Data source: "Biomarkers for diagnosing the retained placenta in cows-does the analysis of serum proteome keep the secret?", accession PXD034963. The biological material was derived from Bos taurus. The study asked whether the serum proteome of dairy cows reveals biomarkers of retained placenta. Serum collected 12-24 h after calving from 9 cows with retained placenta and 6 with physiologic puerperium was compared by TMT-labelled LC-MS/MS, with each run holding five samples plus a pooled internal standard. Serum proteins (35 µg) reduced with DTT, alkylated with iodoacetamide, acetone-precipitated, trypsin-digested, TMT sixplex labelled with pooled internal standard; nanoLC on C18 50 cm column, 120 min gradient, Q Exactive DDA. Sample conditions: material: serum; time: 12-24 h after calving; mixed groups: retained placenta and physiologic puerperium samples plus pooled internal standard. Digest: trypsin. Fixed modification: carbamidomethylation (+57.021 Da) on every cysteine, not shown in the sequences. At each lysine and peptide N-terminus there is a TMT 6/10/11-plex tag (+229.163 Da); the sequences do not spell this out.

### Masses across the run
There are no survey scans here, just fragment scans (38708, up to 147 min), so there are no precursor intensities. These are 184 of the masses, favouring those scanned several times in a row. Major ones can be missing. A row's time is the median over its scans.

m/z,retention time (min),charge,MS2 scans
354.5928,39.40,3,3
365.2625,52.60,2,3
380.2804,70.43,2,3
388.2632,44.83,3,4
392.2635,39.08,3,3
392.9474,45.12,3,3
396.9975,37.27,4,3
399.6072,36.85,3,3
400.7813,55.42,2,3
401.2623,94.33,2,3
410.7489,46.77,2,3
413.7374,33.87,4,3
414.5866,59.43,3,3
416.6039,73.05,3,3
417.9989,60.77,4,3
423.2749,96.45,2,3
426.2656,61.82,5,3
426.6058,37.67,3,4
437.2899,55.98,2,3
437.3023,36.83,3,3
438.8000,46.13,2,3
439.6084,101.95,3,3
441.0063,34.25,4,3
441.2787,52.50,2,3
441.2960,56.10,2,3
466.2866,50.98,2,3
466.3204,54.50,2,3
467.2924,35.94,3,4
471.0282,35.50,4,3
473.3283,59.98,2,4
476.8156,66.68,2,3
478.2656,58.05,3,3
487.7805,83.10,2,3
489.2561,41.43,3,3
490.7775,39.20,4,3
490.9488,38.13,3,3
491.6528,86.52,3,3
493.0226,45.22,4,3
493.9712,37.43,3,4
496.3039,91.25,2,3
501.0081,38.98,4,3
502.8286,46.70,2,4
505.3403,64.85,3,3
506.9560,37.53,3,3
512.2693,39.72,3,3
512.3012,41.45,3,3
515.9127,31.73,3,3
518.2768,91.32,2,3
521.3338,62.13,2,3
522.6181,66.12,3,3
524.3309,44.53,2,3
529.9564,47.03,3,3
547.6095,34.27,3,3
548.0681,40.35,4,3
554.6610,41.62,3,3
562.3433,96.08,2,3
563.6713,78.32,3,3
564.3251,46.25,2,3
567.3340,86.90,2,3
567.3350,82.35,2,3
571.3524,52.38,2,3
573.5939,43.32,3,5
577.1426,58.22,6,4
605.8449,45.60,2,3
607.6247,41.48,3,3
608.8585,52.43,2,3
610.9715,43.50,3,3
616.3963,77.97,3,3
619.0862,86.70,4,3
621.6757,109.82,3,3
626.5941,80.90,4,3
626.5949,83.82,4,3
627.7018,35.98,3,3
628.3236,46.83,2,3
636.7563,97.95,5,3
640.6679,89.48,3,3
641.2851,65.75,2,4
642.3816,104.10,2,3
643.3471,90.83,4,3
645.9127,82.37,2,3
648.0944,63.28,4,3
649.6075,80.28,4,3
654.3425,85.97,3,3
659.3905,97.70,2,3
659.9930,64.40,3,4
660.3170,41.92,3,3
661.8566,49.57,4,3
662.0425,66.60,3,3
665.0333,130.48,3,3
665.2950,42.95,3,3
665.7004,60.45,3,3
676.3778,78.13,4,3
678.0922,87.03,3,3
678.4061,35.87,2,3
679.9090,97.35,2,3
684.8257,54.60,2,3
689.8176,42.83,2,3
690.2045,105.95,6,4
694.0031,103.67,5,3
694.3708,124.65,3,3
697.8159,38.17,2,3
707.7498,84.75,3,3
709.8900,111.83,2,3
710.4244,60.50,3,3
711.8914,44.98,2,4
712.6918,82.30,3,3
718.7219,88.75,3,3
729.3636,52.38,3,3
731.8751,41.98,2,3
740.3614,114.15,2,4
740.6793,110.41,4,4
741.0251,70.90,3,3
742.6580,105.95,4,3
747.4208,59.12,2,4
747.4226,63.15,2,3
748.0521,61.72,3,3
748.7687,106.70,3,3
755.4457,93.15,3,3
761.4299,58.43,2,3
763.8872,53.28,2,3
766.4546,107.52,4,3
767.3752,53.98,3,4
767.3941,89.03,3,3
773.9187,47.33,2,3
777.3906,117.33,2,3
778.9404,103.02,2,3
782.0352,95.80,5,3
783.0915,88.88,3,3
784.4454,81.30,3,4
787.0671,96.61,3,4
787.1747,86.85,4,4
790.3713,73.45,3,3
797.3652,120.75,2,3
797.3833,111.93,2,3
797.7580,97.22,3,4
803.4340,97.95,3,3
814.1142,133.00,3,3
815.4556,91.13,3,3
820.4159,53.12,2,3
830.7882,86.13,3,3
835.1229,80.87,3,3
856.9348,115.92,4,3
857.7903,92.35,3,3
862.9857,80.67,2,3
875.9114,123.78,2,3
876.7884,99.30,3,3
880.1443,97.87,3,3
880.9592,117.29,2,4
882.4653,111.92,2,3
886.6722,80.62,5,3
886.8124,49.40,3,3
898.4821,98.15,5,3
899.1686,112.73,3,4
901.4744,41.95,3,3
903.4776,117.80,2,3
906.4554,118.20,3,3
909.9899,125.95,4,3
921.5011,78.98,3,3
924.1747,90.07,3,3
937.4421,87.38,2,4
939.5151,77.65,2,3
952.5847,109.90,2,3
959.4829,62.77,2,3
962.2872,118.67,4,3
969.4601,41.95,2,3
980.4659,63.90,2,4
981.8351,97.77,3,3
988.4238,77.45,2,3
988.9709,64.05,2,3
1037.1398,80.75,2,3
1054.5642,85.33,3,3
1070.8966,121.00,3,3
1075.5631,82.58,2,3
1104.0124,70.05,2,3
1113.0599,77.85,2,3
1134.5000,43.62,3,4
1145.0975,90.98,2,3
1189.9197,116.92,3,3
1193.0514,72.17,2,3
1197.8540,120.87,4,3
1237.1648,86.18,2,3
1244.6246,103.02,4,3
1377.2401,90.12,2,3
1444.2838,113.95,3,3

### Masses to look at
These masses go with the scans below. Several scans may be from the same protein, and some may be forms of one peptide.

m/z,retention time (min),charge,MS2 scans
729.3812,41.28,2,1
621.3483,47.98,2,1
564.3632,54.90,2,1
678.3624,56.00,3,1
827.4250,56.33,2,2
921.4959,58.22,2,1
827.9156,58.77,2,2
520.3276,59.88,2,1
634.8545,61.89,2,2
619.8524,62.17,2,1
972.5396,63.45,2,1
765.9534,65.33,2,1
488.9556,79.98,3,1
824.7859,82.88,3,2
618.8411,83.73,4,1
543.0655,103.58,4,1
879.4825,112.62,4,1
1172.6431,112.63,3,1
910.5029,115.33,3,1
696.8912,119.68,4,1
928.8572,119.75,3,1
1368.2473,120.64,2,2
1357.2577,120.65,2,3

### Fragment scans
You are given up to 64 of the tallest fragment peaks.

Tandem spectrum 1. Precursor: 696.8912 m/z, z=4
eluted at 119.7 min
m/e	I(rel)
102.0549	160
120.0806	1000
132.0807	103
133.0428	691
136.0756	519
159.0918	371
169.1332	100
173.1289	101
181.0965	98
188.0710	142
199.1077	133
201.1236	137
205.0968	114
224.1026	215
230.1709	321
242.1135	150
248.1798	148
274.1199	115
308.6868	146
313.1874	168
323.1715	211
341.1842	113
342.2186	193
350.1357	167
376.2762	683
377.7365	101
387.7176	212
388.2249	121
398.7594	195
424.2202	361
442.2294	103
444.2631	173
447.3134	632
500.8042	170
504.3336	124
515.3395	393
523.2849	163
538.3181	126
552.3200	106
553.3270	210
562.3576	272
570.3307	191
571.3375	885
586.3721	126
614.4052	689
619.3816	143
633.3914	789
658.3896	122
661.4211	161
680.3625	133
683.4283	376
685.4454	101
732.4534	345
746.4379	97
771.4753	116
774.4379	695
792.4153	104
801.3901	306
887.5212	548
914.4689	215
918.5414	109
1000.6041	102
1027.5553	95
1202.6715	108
Putative peptide: ATLVCLISDFYPGSVTVVWKA
Estimated confidence: high, 90%
From: IGL@ protein (IGL@, Q3T101)
Fragment matches: {"447.3134": "y2", "633.3914": "y3", "732.4534": "y4", "515.3395": "b3", "614.4052": "b4", "774.4379": "b5", "887.5212": "b6", "1000.6041": "b7", "1202.6715": "b9", "308.6868": "y3-NH3 2+", "746.4379": "a5", "224.1026": "internal PGS-H2O", "242.1135": "internal PGS", "341.1842": "internal PGSV", "350.1357": "internal SDF", "442.2294": "internal PGSVT", "120.0806": "immonium F", "133.0428": "immonium C(cam)", "136.0756": "immonium Y", "159.0918": "immonium W", "230.1709": "cleaved tag"}

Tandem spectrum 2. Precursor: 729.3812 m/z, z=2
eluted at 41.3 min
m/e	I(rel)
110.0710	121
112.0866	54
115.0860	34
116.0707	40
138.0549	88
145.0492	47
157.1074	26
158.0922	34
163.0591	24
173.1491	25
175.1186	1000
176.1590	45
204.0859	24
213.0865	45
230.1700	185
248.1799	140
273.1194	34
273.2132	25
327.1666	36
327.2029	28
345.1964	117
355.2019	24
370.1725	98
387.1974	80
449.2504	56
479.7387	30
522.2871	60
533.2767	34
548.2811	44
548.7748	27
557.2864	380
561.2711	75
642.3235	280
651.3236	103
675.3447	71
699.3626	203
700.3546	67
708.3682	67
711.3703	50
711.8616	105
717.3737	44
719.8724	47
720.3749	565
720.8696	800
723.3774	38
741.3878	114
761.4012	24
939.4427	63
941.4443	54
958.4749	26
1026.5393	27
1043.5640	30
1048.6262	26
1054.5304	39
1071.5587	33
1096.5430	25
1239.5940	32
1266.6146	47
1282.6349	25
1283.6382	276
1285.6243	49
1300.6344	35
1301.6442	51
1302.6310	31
Putative peptide: DSERPSGIPDR
Estimated confidence: very high, 99%
From: a variant or close relative of IGL@ protein (IGL@, Q3T101)
Fragment matches: {"175.1186": "y1", "387.1974": "y3", "741.3878": "y7", "449.2504": "y8 2+", "1026.5393": "y9", "557.2864": "y10 2+", "345.1964": "b1", "561.2711": "b3", "717.3737": "b4", "958.4749": "b7", "479.7387": "b7 2+", "1071.5587": "b8", "1283.6382": "b10", "642.3235": "b10 2+", "157.1074": "y1-H2O", "158.0922": "y1-NH3", "273.1194": "y2-NH3", "370.1725": "y3-NH3", "723.3774": "y7-H2O", "1096.5430": "y10-NH3", "548.2811": "y10-H2O 2+", "548.7748": "y10-NH3 2+", "699.3626": "b4-H2O", "941.4443": "b7-NH3", "1054.5304": "b8-NH3", "1266.6146": "b10-NH3", "533.2767": "a3", "1043.5640": "a8", "720.3749": "precursor-H2O 2+", "720.8696": "precursor-NH3 2+", "213.0865": "internal PD", "112.0866": "immonium R-NH3", "230.1700": "cleaved tag"}

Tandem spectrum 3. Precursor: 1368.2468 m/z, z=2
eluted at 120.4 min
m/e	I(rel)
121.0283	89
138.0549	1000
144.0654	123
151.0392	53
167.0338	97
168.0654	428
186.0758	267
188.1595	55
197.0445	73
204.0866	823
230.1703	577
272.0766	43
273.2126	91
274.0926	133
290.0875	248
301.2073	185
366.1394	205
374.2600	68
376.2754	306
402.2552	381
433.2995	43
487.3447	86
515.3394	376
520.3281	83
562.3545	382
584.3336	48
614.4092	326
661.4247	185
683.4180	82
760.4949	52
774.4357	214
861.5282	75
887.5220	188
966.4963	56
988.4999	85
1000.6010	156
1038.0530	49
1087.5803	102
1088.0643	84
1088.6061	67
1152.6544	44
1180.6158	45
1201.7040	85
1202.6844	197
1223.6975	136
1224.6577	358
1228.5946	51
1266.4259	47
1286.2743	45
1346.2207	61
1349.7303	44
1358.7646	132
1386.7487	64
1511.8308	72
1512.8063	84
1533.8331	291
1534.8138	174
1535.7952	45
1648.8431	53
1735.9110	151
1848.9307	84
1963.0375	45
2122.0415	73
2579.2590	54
Putative peptide: no confident match

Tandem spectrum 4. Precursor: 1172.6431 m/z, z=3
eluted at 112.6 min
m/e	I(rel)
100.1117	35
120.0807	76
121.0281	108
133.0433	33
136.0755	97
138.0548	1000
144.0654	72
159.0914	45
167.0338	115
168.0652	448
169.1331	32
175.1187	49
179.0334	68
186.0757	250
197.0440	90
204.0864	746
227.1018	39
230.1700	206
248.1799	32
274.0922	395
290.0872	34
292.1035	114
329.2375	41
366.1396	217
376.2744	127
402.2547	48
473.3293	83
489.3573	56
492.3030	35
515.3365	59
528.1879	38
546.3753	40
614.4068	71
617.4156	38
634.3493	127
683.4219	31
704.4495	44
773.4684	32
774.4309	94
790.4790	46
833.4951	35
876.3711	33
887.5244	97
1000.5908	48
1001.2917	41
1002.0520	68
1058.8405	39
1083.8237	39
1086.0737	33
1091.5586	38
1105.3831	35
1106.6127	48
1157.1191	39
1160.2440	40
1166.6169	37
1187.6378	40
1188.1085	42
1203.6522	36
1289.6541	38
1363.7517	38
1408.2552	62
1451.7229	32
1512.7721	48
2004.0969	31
Putative peptide: ATLVCLISDFYPGSVTVVWKADGSTITR isolated at M+1
Estimated confidence: high, 90%
From: IGL@ protein (IGL@, Q3T101)
Fragment matches: {"175.1187": "y1", "634.3493": "y6", "1363.7517": "y10", "1002.0520": "y17 2+", "1157.1191": "y19 2+", "402.2547": "b2", "515.3365": "b3", "614.4068": "b4", "774.4309": "b5", "887.5244": "b6", "1000.5908": "b7", "1512.7721": "b11", "1166.6169": "precursor-NH3 3+", "120.0807": "immonium F", "133.0433": "immonium C(cam)", "136.0755": "immonium Y", "159.0914": "immonium W", "230.1700": "cleaved tag"}

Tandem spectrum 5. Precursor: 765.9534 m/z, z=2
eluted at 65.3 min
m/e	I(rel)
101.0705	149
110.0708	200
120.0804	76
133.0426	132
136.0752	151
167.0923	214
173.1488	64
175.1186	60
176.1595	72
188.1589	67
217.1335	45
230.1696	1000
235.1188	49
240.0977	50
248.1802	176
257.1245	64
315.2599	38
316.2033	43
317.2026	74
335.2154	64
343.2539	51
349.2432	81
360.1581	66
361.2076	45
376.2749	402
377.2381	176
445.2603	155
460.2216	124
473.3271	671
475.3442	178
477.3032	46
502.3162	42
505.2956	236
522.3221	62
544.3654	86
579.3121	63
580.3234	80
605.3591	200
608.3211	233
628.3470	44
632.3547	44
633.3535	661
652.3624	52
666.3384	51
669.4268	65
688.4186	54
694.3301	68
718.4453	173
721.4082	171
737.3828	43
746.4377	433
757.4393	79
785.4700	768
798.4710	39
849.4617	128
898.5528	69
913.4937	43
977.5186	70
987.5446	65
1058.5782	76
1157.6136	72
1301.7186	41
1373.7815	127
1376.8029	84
Putative peptide: FQQIPGSAPK
Estimated confidence: very high, 99%
From: a variant or close relative of IGL@ protein (IGL@, Q3T101)
Fragment matches: {"376.2749": "y1", "473.3271": "y2", "544.3654": "y3", "688.4186": "y5", "785.4700": "y6", "898.5528": "y7", "377.2381": "b1", "505.2956": "b2", "633.3535": "b3", "746.4377": "b4", "987.5446": "b7", "1058.5782": "b8", "349.2432": "a1", "477.3032": "a2", "605.3591": "a3", "718.4453": "a4", "757.4393": "precursor-NH3 2+", "257.1245": "internal QQ", "101.0705": "immonium Q", "120.0804": "immonium F", "230.1696": "cleaved tag"}

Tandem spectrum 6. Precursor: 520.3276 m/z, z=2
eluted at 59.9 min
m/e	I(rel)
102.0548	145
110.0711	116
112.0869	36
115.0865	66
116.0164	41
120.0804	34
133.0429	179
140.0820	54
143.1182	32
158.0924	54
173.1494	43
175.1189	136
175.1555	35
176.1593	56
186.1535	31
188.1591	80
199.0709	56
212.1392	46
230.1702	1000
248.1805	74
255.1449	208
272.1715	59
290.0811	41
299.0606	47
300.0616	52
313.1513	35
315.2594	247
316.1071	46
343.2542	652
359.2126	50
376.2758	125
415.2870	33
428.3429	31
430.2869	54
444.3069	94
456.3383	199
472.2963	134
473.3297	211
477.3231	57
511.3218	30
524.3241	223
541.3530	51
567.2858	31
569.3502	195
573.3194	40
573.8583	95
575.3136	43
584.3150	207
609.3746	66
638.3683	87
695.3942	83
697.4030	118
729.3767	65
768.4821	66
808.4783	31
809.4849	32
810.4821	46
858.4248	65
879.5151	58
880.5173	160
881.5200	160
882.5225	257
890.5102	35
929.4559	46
Putative peptide: LIPGSAPR
Estimated confidence: high, 95%
From: IGL@ protein (IGL@, Q3T101)
Fragment matches: {"175.1189": "y1", "272.1715": "y2", "584.3150": "y6", "697.4030": "y7", "343.2542": "b1", "456.3383": "b2", "768.4821": "b6", "158.0924": "y1-NH3", "255.1449": "y2-NH3", "567.2858": "y6-NH3", "315.2594": "a1", "428.3429": "a2", "511.3218": "precursor-H2O 2+", "313.1513": "internal PGSA", "112.0869": "immonium R-NH3", "230.1702": "cleaved tag"}

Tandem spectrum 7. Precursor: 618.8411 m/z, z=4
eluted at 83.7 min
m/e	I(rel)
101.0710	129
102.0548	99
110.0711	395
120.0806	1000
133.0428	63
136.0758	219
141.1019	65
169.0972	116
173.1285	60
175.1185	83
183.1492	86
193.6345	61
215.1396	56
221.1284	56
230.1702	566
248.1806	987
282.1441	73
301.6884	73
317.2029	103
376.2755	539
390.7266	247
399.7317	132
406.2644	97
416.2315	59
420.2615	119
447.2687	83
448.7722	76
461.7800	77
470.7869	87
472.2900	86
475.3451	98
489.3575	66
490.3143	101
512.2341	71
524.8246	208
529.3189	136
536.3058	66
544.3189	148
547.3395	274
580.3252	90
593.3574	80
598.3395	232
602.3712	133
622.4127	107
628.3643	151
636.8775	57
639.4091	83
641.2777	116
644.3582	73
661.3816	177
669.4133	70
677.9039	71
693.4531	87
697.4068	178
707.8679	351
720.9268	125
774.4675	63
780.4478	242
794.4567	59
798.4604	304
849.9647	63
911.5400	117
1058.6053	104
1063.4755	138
Putative peptide: SPPSVTLFPPSTEELNGNK
Estimated confidence: very high, 99%
From: IGL@ protein (IGL@, Q3T101)
Fragment matches: {"376.2755": "y1", "490.3143": "y2", "547.3395": "y3", "661.3816": "y4", "774.4675": "y5", "707.8679": "y11 2+", "317.2029": "b1", "598.3395": "b4", "697.4068": "b5", "798.4604": "b6", "911.5400": "b7", "1058.6053": "b8", "644.3582": "y4-NH3", "580.3252": "b4-H2O", "780.4478": "b6-H2O", "669.4133": "a5", "282.1441": "internal PPS", "512.2341": "internal PPSTE", "641.2777": "internal PPSTEE", "102.0548": "immonium E", "120.0806": "immonium F", "230.1702": "cleaved tag"}

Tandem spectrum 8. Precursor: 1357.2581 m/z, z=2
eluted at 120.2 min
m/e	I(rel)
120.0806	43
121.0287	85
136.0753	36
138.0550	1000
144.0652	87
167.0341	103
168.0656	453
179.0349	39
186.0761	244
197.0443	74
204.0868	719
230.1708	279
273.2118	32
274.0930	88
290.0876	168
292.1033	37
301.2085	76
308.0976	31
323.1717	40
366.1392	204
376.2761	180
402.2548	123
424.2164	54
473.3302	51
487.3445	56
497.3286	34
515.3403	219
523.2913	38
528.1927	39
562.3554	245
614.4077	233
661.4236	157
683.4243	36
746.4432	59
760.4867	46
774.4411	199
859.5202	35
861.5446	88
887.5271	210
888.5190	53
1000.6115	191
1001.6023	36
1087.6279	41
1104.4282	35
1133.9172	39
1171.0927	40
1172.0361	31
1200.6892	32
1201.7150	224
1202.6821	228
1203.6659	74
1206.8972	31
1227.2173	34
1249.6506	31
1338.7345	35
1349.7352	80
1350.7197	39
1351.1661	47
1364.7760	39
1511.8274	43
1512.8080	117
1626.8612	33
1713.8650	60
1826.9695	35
Relative to scan 1, the neutral mass is about 71.03 Da lighter. The peaks in common include scan 1's b3, b4, b5, b6, b7 and b9. Moved by the same mass: that scan's y2 to 376.2761 (y1 here), y3 to 562.3554 (y2 here), y4 to 661.4236 (y3 here).
Putative peptide: ATLVCLISDFYPGSVTVVWK
Estimated confidence: very high, 99%
From: IGL@ protein (IGL@, Q3T101)
Fragment matches: {"376.2761": "y1", "562.3554": "y2", "661.4236": "y3", "760.4867": "y4", "861.5446": "y5", "1201.7150": "y9", "1364.7760": "y10", "1511.8274": "y11", "1626.8612": "y12", "1826.9695": "y14", "301.2085": "b1", "402.2548": "b2", "515.3403": "b3", "614.4077": "b4", "774.4411": "b5", "887.5271": "b6", "1000.6115": "b7", "1087.6279": "b8", "1202.6821": "b9", "1349.7352": "b10", "1512.8080": "b11", "497.3286": "b3-H2O", "273.2118": "a1", "487.3445": "a3", "746.4432": "a5", "120.0806": "immonium F", "136.0753": "immonium Y", "230.1708": "cleaved tag"}

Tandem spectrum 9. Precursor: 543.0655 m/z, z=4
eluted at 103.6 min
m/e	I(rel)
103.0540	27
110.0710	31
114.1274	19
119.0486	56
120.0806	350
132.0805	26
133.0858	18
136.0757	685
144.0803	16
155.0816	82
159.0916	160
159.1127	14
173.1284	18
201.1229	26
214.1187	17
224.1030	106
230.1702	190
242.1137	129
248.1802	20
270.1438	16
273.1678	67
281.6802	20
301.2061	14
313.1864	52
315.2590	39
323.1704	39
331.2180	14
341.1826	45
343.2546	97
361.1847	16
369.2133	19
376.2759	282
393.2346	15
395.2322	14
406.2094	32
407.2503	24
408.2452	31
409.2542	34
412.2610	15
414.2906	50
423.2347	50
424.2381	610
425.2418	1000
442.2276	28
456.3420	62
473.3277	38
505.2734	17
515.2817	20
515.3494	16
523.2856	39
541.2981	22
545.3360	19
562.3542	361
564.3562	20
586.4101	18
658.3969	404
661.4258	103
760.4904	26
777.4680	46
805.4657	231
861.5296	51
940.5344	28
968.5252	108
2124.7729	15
Compared with scan 8, the neutral mass is about 544.27 Da lighter. Recurring here: scan 8's y1, y2, y3, y4 and y5. Moved by the same mass: scan 8's b6 to 343.2546 (b1 here), b7 to 456.3420 (b2 here), b10 to 805.4657 (b5 here), b11 to 968.5252 (b6 here).
Putative peptide: LISDFYPGSVTVVWK
Estimated confidence: very high, 99%
From: IGL@ protein (IGL@, Q3T101)
Fragment matches: {"376.2759": "y1", "562.3542": "y2", "281.6802": "y2 2+", "661.4258": "y3", "331.2180": "y3 2+", "760.4904": "y4", "861.5296": "y5", "343.2546": "b1", "456.3420": "b2", "658.3969": "b4", "805.4657": "b5", "968.5252": "b6", "545.3360": "y2-NH3", "273.1678": "y2-NH3 2+", "315.2590": "a1", "777.4680": "a5", "940.5344": "a6", "155.0816": "internal PG", "173.1284": "internal IS-CO", "201.1229": "internal IS", "224.1030": "internal PGS-H2O", "242.1137": "internal PGS", "341.1826": "internal PGSV", "442.2276": "internal PGSVT", "541.2981": "internal PGSVTV", "120.0806": "immonium F", "136.0757": "immonium Y", "159.0916": "immonium W", "230.1702": "cleaved tag"}

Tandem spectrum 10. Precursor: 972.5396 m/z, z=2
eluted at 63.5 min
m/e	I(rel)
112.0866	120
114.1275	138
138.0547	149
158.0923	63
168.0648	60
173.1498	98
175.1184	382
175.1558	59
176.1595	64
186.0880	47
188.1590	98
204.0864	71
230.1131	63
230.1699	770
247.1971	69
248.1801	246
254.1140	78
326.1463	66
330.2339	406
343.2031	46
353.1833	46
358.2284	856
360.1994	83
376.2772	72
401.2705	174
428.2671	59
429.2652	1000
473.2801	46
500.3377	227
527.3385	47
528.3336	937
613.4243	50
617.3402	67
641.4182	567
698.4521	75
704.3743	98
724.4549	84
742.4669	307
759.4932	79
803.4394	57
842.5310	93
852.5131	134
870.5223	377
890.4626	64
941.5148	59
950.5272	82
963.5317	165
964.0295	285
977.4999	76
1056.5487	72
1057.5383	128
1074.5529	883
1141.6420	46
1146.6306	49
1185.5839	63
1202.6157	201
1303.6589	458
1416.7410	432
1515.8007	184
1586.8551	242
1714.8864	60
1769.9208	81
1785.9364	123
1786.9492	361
Putative peptide: QAVLTQPSSVSGSLGQR
Estimated confidence: very high, 99%
From: IGL@ protein (IGL@, Q3T101)
Fragment matches: {"175.1184": "y1", "360.1994": "y3", "473.2801": "y4", "617.3402": "y6", "704.3743": "y7", "803.4394": "y8", "890.4626": "y9", "977.4999": "y10", "1074.5529": "y11", "1202.6157": "y12", "1303.6589": "y13", "1416.7410": "y14", "1515.8007": "y15", "1586.8551": "y16", "358.2284": "b1", "429.2652": "b2", "528.3336": "b3", "641.4182": "b4", "742.4669": "b5", "870.5223": "b6", "1141.6420": "b9", "158.0923": "y1-NH3", "1056.5487": "y11-H2O", "1057.5383": "y11-NH3", "1185.5839": "y12-NH3", "724.4549": "b5-H2O", "852.5131": "b6-H2O", "330.2339": "a1", "401.2705": "a2", "500.3377": "a3", "613.4243": "a4", "842.5310": "a6", "963.5317": "precursor-H2O 2+", "964.0295": "precursor-NH3 2+", "186.0880": "internal GQ", "230.1131": "internal TQ", "112.0866": "immonium R-NH3", "230.1699": "cleaved tag"}

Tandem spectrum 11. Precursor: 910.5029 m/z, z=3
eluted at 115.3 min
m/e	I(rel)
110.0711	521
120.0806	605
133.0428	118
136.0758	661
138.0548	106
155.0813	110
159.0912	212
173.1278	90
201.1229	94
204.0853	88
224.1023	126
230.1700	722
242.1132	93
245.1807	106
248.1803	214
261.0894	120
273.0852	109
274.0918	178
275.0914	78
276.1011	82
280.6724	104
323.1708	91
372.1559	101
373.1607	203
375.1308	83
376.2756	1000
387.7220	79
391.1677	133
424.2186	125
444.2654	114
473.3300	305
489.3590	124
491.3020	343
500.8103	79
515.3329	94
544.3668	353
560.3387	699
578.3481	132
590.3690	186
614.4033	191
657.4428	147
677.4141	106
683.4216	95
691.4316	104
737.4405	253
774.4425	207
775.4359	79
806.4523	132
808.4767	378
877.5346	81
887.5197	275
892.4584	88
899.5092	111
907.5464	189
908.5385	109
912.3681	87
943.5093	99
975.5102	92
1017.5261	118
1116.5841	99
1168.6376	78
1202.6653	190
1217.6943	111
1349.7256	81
Against scan 8, the neutral mass is about 15.99 Da heavier. Shared peaks include that scan's b3, b4, b5, b6, b9, b10 and y1. Shifted by that mass: scan 8's y2 to 578.3481, y3 to 677.4141, y5 to 877.5346, y9 to 1217.6943.
Putative peptide: ATLVCLISDFYPGSVTVVW[Oxidation]K
Estimated confidence: high, 90%
From: IGL@ protein (IGL@, Q3T101)
Fragment matches: {"376.2756": "y1", "578.3481": "y2", "677.4141": "y3", "877.5346": "y5", "1217.6943": "y9", "515.3329": "b3", "614.4033": "b4", "774.4425": "b5", "887.5197": "b6", "1202.6653": "b9", "1349.7256": "b10", "560.3387": "y2-H2O", "224.1023": "internal PGS-H2O", "242.1132": "internal PGS", "120.0806": "immonium F", "133.0428": "immonium C(cam)", "136.0758": "immonium Y", "159.0912": "immonium W", "230.1700": "cleaved tag"}

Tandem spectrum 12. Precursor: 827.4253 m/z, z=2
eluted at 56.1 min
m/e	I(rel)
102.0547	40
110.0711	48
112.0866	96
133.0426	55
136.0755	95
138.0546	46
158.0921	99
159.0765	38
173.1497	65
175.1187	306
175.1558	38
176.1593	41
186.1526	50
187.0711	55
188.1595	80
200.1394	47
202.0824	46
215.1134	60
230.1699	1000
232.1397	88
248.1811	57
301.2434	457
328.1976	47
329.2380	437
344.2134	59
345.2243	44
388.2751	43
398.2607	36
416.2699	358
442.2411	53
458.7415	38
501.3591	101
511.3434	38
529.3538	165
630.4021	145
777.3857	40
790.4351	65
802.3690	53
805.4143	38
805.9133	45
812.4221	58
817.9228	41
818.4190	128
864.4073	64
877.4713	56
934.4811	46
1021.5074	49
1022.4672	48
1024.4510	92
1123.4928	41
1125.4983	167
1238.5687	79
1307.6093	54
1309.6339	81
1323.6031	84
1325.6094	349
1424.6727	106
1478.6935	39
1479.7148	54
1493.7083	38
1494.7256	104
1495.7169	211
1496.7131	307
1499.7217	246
Putative peptide: VSITCSGSSSNIGR
Estimated confidence: very high, 99%
From: a variant or close relative of IGL@ protein (IGL@, Q3T101)
Fragment matches: {"175.1187": "y1", "232.1397": "y2", "345.2243": "y3", "777.3857": "y8", "864.4073": "y9", "1024.4510": "y10", "1125.4983": "y11", "1238.5687": "y12", "1325.6094": "y13", "329.2380": "b1", "416.2699": "b2", "529.3538": "b3", "630.4021": "b4", "790.4351": "b5", "877.4713": "b6", "934.4811": "b7", "1021.5074": "b8", "1309.6339": "b11", "1479.7148": "b13", "158.0921": "y1-NH3", "215.1134": "y2-NH3", "328.1976": "y3-NH3", "442.2411": "y4-NH3", "1307.6093": "y13-H2O", "398.2607": "b2-H2O", "511.3434": "b3-H2O", "301.2434": "a1", "388.2751": "a2", "501.3591": "a3", "818.4190": "precursor-H2O 2+", "202.0824": "internal SN", "112.0866": "immonium R-NH3", "133.0426": "immonium C(cam)", "230.1699": "cleaved tag"}

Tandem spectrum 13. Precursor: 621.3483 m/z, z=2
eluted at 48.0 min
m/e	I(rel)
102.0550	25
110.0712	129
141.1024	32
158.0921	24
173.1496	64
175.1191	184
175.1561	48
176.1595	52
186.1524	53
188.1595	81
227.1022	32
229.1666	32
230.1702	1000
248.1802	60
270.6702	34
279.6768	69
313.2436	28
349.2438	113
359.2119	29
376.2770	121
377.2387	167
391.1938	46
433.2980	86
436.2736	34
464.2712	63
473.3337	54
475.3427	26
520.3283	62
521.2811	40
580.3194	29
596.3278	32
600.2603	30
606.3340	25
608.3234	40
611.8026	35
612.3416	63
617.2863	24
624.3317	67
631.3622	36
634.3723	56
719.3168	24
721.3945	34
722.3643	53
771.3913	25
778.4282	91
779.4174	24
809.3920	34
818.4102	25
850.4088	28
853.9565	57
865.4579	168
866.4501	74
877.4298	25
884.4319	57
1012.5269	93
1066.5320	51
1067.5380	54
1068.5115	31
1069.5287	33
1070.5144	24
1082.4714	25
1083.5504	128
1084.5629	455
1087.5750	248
Putative peptide: FSGSKSGN
Estimated confidence: low, 45%
From: a variant or close relative of IGL@ protein (IGL@, Q3T101), if the peptide is right
Fragment matches: {"634.3723": "y4", "778.4282": "y6", "865.4579": "y7", "377.2387": "b1", "464.2712": "b2", "608.3234": "b4", "349.2438": "a1", "436.2736": "a2", "612.3416": "precursor-H2O 2+", "230.1702": "cleaved tag"}

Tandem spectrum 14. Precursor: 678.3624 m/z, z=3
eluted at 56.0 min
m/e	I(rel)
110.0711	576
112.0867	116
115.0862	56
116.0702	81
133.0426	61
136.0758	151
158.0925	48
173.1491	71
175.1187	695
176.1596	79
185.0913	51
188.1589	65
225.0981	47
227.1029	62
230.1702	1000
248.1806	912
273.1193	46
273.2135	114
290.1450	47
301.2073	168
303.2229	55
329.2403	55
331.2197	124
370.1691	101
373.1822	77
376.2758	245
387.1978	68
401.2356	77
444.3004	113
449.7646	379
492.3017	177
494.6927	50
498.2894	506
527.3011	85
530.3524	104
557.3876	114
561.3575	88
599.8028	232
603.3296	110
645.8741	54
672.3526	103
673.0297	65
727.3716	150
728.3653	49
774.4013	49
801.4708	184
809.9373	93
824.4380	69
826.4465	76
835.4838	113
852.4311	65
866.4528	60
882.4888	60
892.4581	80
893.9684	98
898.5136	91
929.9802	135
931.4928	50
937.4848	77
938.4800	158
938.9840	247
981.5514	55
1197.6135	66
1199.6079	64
Putative peptide: TLIYN[Deamidated]SNNRPSGVPDR
Estimated confidence: high, 95%
From: a variant or close relative of IGL@ protein (IGL@, Q3T101)
Fragment matches: {"175.1187": "y1", "290.1450": "y2", "387.1978": "y3", "727.3716": "y7", "599.8028": "y11 2+", "331.2197": "b1", "444.3004": "b2", "557.3876": "b3", "835.4838": "b5", "774.4013": "b12 2+", "929.9802": "b15 2+", "158.0925": "y1-NH3", "273.1193": "y2-NH3", "370.1691": "y3-NH3", "866.4528": "y8-NH3", "303.2229": "a1", "672.3526": "precursor-H2O 3+", "112.0867": "immonium R-NH3", "136.0758": "immonium Y", "230.1702": "cleaved tag"}

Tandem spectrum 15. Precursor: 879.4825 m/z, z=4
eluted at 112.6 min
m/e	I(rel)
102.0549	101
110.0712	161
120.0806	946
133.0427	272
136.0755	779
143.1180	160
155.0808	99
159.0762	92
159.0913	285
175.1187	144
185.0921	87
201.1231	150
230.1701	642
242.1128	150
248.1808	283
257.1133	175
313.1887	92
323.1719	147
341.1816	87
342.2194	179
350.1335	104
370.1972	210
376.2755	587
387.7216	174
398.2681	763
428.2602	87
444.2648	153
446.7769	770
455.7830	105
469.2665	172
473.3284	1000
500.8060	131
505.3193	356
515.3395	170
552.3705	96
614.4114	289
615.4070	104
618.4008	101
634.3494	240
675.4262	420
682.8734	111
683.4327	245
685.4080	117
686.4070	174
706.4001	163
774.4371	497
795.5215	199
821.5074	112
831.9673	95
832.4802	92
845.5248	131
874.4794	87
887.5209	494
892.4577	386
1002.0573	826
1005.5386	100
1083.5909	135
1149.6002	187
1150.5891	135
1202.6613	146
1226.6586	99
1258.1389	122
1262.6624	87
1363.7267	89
Against scan 1, this peptide measures about 730.37 Da heavier. Shared peaks include scan 1's b3, b4, b5, b6 and b9.
Putative peptide: ATLVCLISDFYPGSVTVVWKADGSTITR
Estimated confidence: high, 90%
From: IGL@ protein (IGL@, Q3T101)
Fragment matches: {"175.1187": "y1", "634.3494": "y6", "831.9673": "y13 2+", "1002.0573": "y17 2+", "1083.5909": "y18 2+", "1258.1389": "y21 2+", "515.3395": "b3", "614.4114": "b4", "774.4371": "b5", "887.5209": "b6", "1202.6613": "b9", "242.1128": "internal PGS", "341.1816": "internal PGSV", "350.1335": "internal SDF", "120.0806": "immonium F", "133.0427": "immonium C(cam)", "136.0755": "immonium Y", "159.0913": "immonium W", "230.1701": "cleaved tag"}

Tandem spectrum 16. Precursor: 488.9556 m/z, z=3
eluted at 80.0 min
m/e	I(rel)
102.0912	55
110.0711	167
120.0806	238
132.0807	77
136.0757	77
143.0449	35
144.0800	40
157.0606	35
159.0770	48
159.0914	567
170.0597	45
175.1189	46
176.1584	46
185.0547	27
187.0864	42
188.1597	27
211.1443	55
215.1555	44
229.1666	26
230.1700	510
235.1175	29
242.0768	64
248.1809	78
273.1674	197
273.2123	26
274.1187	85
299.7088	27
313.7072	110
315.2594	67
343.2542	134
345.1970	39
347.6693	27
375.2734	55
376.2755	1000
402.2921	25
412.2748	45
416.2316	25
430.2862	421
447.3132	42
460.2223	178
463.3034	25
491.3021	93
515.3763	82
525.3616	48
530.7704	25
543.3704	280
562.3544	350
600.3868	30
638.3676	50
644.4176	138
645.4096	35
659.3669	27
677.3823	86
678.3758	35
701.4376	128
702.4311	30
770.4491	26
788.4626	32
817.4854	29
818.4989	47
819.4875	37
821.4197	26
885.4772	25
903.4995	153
Putative peptide: LSLTGSDWK
Estimated confidence: very high, 99%
From: a variant or close relative of IGL@ protein (IGL@, Q3T101)
Fragment matches: {"376.2755": "y1", "562.3544": "y2", "677.3823": "y3", "343.2542": "b1", "430.2862": "b2", "543.3704": "b3", "644.4176": "b4", "701.4376": "b5", "903.4995": "b7", "273.1674": "y2-NH3 2+", "659.3669": "y3-H2O", "412.2748": "b2-H2O", "525.3616": "b3-H2O", "315.2594": "a1", "402.2921": "a2", "515.3763": "a3", "159.0770": "internal TG", "159.0914": "immonium W", "230.1700": "cleaved tag"}

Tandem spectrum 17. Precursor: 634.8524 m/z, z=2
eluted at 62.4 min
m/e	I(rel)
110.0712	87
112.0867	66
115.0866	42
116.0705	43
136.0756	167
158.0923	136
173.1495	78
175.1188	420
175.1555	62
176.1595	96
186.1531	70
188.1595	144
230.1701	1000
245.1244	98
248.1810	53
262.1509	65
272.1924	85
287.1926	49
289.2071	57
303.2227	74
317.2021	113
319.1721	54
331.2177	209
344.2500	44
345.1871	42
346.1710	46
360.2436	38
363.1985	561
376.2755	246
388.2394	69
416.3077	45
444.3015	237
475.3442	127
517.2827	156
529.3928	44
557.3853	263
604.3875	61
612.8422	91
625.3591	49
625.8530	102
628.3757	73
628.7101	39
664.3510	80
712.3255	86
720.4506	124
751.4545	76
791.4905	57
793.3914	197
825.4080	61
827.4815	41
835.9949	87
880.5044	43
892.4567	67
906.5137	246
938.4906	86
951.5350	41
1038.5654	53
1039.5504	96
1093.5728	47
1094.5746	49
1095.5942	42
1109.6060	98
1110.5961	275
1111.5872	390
Putative peptide: TLIYADTSR
Estimated confidence: high, 90%
From: a variant or close relative of IGL@ protein (IGL@, Q3T101)
Fragment matches: {"175.1188": "y1", "262.1509": "y2", "363.1985": "y3", "712.3255": "y6", "825.4080": "y7", "938.4906": "y8", "331.2177": "b1", "444.3015": "b2", "557.3853": "b3", "720.4506": "b4", "791.4905": "b5", "906.5137": "b6", "158.0923": "y1-NH3", "245.1244": "y2-NH3", "345.1871": "y3-H2O", "346.1710": "y3-NH3", "303.2227": "a1", "416.3077": "a2", "529.3928": "a3", "625.8530": "precursor-H2O 2+", "112.0867": "immonium R-NH3", "136.0756": "immonium Y", "230.1701": "cleaved tag"}

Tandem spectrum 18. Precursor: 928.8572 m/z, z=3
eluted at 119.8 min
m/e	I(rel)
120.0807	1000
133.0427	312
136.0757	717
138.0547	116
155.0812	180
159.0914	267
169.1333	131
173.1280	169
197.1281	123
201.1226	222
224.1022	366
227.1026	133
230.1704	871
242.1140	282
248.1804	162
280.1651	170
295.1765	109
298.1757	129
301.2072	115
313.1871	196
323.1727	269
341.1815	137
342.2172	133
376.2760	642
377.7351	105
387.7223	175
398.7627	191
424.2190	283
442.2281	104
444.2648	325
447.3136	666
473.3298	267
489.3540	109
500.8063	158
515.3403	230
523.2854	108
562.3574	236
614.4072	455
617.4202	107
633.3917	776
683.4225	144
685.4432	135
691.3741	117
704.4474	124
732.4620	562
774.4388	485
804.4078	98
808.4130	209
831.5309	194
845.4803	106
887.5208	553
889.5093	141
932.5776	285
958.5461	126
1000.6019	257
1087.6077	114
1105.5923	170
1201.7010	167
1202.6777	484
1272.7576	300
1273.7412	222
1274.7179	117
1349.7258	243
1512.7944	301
Same neutral mass as scan 1, at another charge and at about the same time. Recurring here: scan 1's b4, b5, b6, b7, b9, y2, y3 and y4.
Putative peptide: ATLVCLISDFYPGSVTVVWKA
Estimated confidence: very high, 99%
From: IGL@ protein (IGL@, Q3T101)
Fragment matches: {"447.3136": "y2", "633.3917": "y3", "732.4620": "y4", "831.5309": "y5", "932.5776": "y6", "1272.7576": "y10", "301.2072": "b1", "515.3403": "b3", "614.4072": "b4", "774.4388": "b5", "887.5208": "b6", "1000.6019": "b7", "1202.6777": "b9", "1349.7258": "b10", "1512.7944": "b11", "155.0812": "internal PG", "173.1280": "internal IS-CO", "201.1226": "internal IS", "224.1022": "internal PGS-H2O", "242.1140": "internal PGS", "341.1815": "internal PGSV", "442.2281": "internal PGSVT", "120.0807": "immonium F", "133.0427": "immonium C(cam)", "136.0757": "immonium Y", "159.0914": "immonium W", "230.1704": "cleaved tag"}

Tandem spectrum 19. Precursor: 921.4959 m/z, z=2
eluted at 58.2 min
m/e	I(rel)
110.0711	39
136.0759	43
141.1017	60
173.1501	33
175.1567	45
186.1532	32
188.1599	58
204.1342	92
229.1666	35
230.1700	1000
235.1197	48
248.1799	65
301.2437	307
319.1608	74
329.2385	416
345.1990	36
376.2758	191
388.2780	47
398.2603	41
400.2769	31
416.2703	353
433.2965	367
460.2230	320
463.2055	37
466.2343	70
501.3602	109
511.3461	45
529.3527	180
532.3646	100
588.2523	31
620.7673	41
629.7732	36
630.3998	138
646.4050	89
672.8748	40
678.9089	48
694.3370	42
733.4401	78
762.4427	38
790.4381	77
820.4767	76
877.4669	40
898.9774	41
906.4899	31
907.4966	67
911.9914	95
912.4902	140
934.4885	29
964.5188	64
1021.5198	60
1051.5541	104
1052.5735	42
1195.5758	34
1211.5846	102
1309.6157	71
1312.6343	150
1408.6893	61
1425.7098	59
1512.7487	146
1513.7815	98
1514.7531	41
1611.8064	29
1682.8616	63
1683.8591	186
Putative peptide: VSITCSGSSSNVGK isolated at M+1
Estimated confidence: high, 90%
From: a variant or close relative of IGL@ protein (IGL@, Q3T101)
Fragment matches: {"376.2758": "y1", "433.2965": "y2", "532.3646": "y3", "646.4050": "y4", "733.4401": "y5", "820.4767": "y6", "907.4966": "y7", "964.5188": "y8", "1051.5541": "y9", "1211.5846": "y10", "1312.6343": "y11", "1425.7098": "y12", "1512.7487": "y13", "329.2385": "b1", "416.2703": "b2", "529.3527": "b3", "630.3998": "b4", "790.4381": "b5", "877.4669": "b6", "934.4885": "b7", "1021.5198": "b8", "1195.5758": "b10", "1309.6157": "b11", "1408.6893": "b12", "398.2603": "b2-H2O", "511.3461": "b3-H2O", "301.2437": "a1", "388.2780": "a2", "501.3602": "a3", "906.4899": "a7", "911.9914": "precursor-H2O 2+", "912.4902": "precursor-NH3 2+", "230.1700": "cleaved tag"}

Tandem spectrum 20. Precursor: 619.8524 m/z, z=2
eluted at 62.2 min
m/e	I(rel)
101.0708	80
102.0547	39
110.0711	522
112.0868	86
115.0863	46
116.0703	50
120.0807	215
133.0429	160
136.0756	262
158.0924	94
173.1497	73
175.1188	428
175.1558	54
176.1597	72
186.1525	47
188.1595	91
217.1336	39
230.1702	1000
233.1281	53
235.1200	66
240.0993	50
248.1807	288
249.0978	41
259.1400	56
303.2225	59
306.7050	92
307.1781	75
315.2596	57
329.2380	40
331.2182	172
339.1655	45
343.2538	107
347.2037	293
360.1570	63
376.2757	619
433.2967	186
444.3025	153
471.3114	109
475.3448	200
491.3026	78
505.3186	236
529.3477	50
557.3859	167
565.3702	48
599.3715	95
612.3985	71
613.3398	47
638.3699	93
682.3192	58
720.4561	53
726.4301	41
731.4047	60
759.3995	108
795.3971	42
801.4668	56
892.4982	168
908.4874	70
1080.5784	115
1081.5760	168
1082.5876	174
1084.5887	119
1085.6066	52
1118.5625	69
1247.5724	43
Putative peptide: TLIYGDATR
Estimated confidence: very high, 99%
From: a variant or close relative of IGL@ protein (IGL@, Q3T101)
Fragment matches: {"175.1188": "y1", "347.2037": "y3", "682.3192": "y6", "795.3971": "y7", "908.4874": "y8", "331.2182": "b1", "444.3025": "b2", "557.3859": "b3", "720.4561": "b4", "892.4982": "b6", "158.0924": "y1-NH3", "259.1400": "y2-NH3", "303.2225": "a1", "112.0868": "immonium R-NH3", "136.0756": "immonium Y", "230.1702": "cleaved tag"}

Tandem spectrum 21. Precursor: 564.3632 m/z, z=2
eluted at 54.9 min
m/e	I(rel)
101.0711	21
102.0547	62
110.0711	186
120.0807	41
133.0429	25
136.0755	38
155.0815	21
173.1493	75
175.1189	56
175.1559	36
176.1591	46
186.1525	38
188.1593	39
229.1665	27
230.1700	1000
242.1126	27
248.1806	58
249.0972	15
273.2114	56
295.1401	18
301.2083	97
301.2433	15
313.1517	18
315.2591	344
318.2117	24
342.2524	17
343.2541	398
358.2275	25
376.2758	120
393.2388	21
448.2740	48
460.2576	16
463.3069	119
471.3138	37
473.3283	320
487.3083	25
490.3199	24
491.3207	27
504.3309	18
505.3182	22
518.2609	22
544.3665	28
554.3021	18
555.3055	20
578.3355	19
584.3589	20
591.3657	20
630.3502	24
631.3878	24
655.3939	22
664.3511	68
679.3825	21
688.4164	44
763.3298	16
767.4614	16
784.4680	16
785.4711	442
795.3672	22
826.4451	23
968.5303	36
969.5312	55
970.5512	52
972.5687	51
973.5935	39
Relative to scan 5, the neutral mass is about 403.18 Da lighter. The peaks in common include scan 5's y1, y2, y3, y5 and y6. Moved by the same mass: scan 5's b4 to 343.2541 (b1 here), b7 to 584.3589 (b4 here), b8 to 655.3939 (b5 here).
Putative peptide: IPGSAPK
Estimated confidence: high, 85%
Lower-ranked matches: LPGSAPK, very low, 10%
From: a variant or close relative of IGL@ protein (IGL@, Q3T101)
Fragment matches (best match): {"376.2758": "y1", "473.3283": "y2", "544.3665": "y3", "688.4164": "y5", "785.4711": "y6", "393.2388": "y6 2+", "343.2541": "b1", "584.3589": "b4", "655.3939": "b5", "767.4614": "y6-H2O", "315.2591": "a1", "242.1126": "internal PGS", "313.1517": "internal PGSA", "230.1700": "cleaved tag"}

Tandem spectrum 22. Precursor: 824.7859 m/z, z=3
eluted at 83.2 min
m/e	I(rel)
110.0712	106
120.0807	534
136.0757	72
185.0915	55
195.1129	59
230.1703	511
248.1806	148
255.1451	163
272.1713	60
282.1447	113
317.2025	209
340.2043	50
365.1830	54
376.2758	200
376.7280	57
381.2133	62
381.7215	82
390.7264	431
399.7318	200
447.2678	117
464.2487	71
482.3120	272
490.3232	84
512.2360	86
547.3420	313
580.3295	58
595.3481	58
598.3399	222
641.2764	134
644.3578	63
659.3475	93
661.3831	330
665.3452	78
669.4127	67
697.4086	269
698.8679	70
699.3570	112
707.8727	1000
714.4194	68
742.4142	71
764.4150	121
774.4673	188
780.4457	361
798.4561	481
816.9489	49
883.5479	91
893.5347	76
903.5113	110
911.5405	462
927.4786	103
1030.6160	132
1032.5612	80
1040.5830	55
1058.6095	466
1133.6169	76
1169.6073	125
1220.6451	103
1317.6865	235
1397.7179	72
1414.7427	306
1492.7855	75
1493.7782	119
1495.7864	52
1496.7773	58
The same neutral mass as scan 7, in a different charge state. The peaks in common include scan 7's b7, b8, y1, y2, y3, y4, y5 and y11 2+.
Putative peptide: SPPSVTLFPPSTEELNGNK
Estimated confidence: very high, 99%
From: IGL@ protein (IGL@, Q3T101)
Fragment matches: {"376.2758": "y1", "490.3232": "y2", "547.3420": "y3", "661.3831": "y4", "774.4673": "y5", "903.5113": "y6", "1032.5612": "y7", "1317.6865": "y10", "659.3475": "y10 2+", "1414.7427": "y11", "707.8727": "y11 2+", "317.2025": "b1", "598.3399": "b4", "697.4086": "b5", "798.4561": "b6", "911.5405": "b7", "1058.6095": "b8", "644.3578": "y4-NH3", "1397.7179": "y11-NH3", "698.8679": "y11-H2O 2+", "699.3570": "y11-NH3 2+", "580.3295": "b4-H2O", "780.4457": "b6-H2O", "893.5347": "b7-H2O", "669.4127": "a5", "883.5479": "a7", "1030.6160": "a8", "185.0915": "internal PS", "195.1129": "internal PP", "282.1447": "internal PPS", "381.2133": "internal PPSV", "512.2360": "internal PPSTE", "595.3481": "internal PPSVTL", "641.2764": "internal PPSTEE", "120.0807": "immonium F", "230.1703": "cleaved tag"}

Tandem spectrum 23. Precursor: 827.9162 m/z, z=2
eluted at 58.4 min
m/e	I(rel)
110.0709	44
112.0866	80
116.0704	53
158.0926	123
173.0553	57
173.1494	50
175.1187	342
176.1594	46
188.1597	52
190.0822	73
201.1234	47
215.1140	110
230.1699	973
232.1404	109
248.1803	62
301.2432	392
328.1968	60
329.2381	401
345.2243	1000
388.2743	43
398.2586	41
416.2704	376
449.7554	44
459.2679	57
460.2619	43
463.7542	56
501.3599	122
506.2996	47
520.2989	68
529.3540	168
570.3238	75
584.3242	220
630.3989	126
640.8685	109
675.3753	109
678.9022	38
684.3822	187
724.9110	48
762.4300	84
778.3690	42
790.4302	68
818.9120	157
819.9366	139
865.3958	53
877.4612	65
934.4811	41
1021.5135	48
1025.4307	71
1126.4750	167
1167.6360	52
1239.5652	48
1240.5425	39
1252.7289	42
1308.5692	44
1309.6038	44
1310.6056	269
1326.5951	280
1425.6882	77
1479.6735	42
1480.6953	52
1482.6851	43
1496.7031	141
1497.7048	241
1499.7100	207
Against scan 12, this peptide measures about 0.98 Da heavier. Shared peaks include that scan's b4, b5, b6, b7, b8, y1, y2 and y3. Moved by the same mass: scan 12's b11 to 1310.6056, y8 to 778.3690, y9 to 865.3958, y10 to 1025.4307, y11 to 1126.4750.
Putative peptide: VSITCSGSSSN[Deamidated]IGR
Estimated confidence: very high, 98%
From: a variant or close relative of IGL@ protein (IGL@, Q3T101)
Fragment matches: {"175.1187": "y1", "232.1404": "y2", "345.2243": "y3", "778.3690": "y8", "865.3958": "y9", "1025.4307": "y10", "1126.4750": "y11", "1239.5652": "y12", "1326.5951": "y13", "329.2381": "b1", "416.2704": "b2", "529.3540": "b3", "630.3989": "b4", "790.4302": "b5", "877.4612": "b6", "934.4811": "b7", "1021.5135": "b8", "1310.6056": "b11", "158.0926": "y1-NH3", "215.1140": "y2-NH3", "328.1968": "y3-NH3", "1308.5692": "y13-H2O", "398.2586": "b2-H2O", "301.2432": "a1", "388.2743": "a2", "501.3599": "a3", "818.9120": "precursor-H2O 2+", "201.1234": "internal SI", "112.0866": "immonium R-NH3", "230.1699": "cleaved tag"}

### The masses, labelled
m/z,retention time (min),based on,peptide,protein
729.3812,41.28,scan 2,DSERPSGIPDR,a variant or close relative of IGL@
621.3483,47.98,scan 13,FSGSKSGN (only a guess),"a variant or close relative of IGL@, if the peptide is right"
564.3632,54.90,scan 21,IPGSAPK,a variant or close relative of IGL@
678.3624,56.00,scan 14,TLIYN[Deamidated]SNNRPSGVPDR,a variant or close relative of IGL@
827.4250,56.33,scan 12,VSITCSGSSSNIGR,a variant or close relative of IGL@
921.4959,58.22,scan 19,VSITCSGSSSNVGK isolated at M+1,a variant or close relative of IGL@
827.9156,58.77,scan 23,VSITCSGSSSN[Deamidated]IGR,a variant or close relative of IGL@
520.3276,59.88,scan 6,LIPGSAPR,IGL@
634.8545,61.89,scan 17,TLIYADTSR,a variant or close relative of IGL@
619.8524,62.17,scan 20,TLIYGDATR,a variant or close relative of IGL@
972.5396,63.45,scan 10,QAVLTQPSSVSGSLGQR,IGL@
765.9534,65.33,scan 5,FQQIPGSAPK,a variant or close relative of IGL@
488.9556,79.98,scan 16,LSLTGSDWK,a variant or close relative of IGL@
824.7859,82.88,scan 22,SPPSVTLFPPSTEELNGNK,IGL@
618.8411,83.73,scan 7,SPPSVTLFPPSTEELNGNK,IGL@
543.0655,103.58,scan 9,LISDFYPGSVTVVWK,IGL@
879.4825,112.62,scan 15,ATLVCLISDFYPGSVTVVWKADGSTITR,IGL@
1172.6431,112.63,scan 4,ATLVCLISDFYPGSVTVVWKADGSTITR isolated at M+1,IGL@
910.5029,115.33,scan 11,ATLVCLISDFYPGSVTVVW[Oxidation]K,IGL@
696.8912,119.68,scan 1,ATLVCLISDFYPGSVTVVWKA,IGL@
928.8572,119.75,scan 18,ATLVCLISDFYPGSVTVVWKA,IGL@
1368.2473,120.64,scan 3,unknown,-
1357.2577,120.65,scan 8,ATLVCLISDFYPGSVTVVWK,IGL@

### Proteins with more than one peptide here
- Scans 1, 2, 4, 5, 6, 7, 8, 9, 10, 11, 12, 14, 15, 16, 17, 18, 19, 20, 21, 22 and 23: 16 peptides of IGL@ protein (IGL@, Q3T101) or of its close relatives. Scan 13 may belong here too.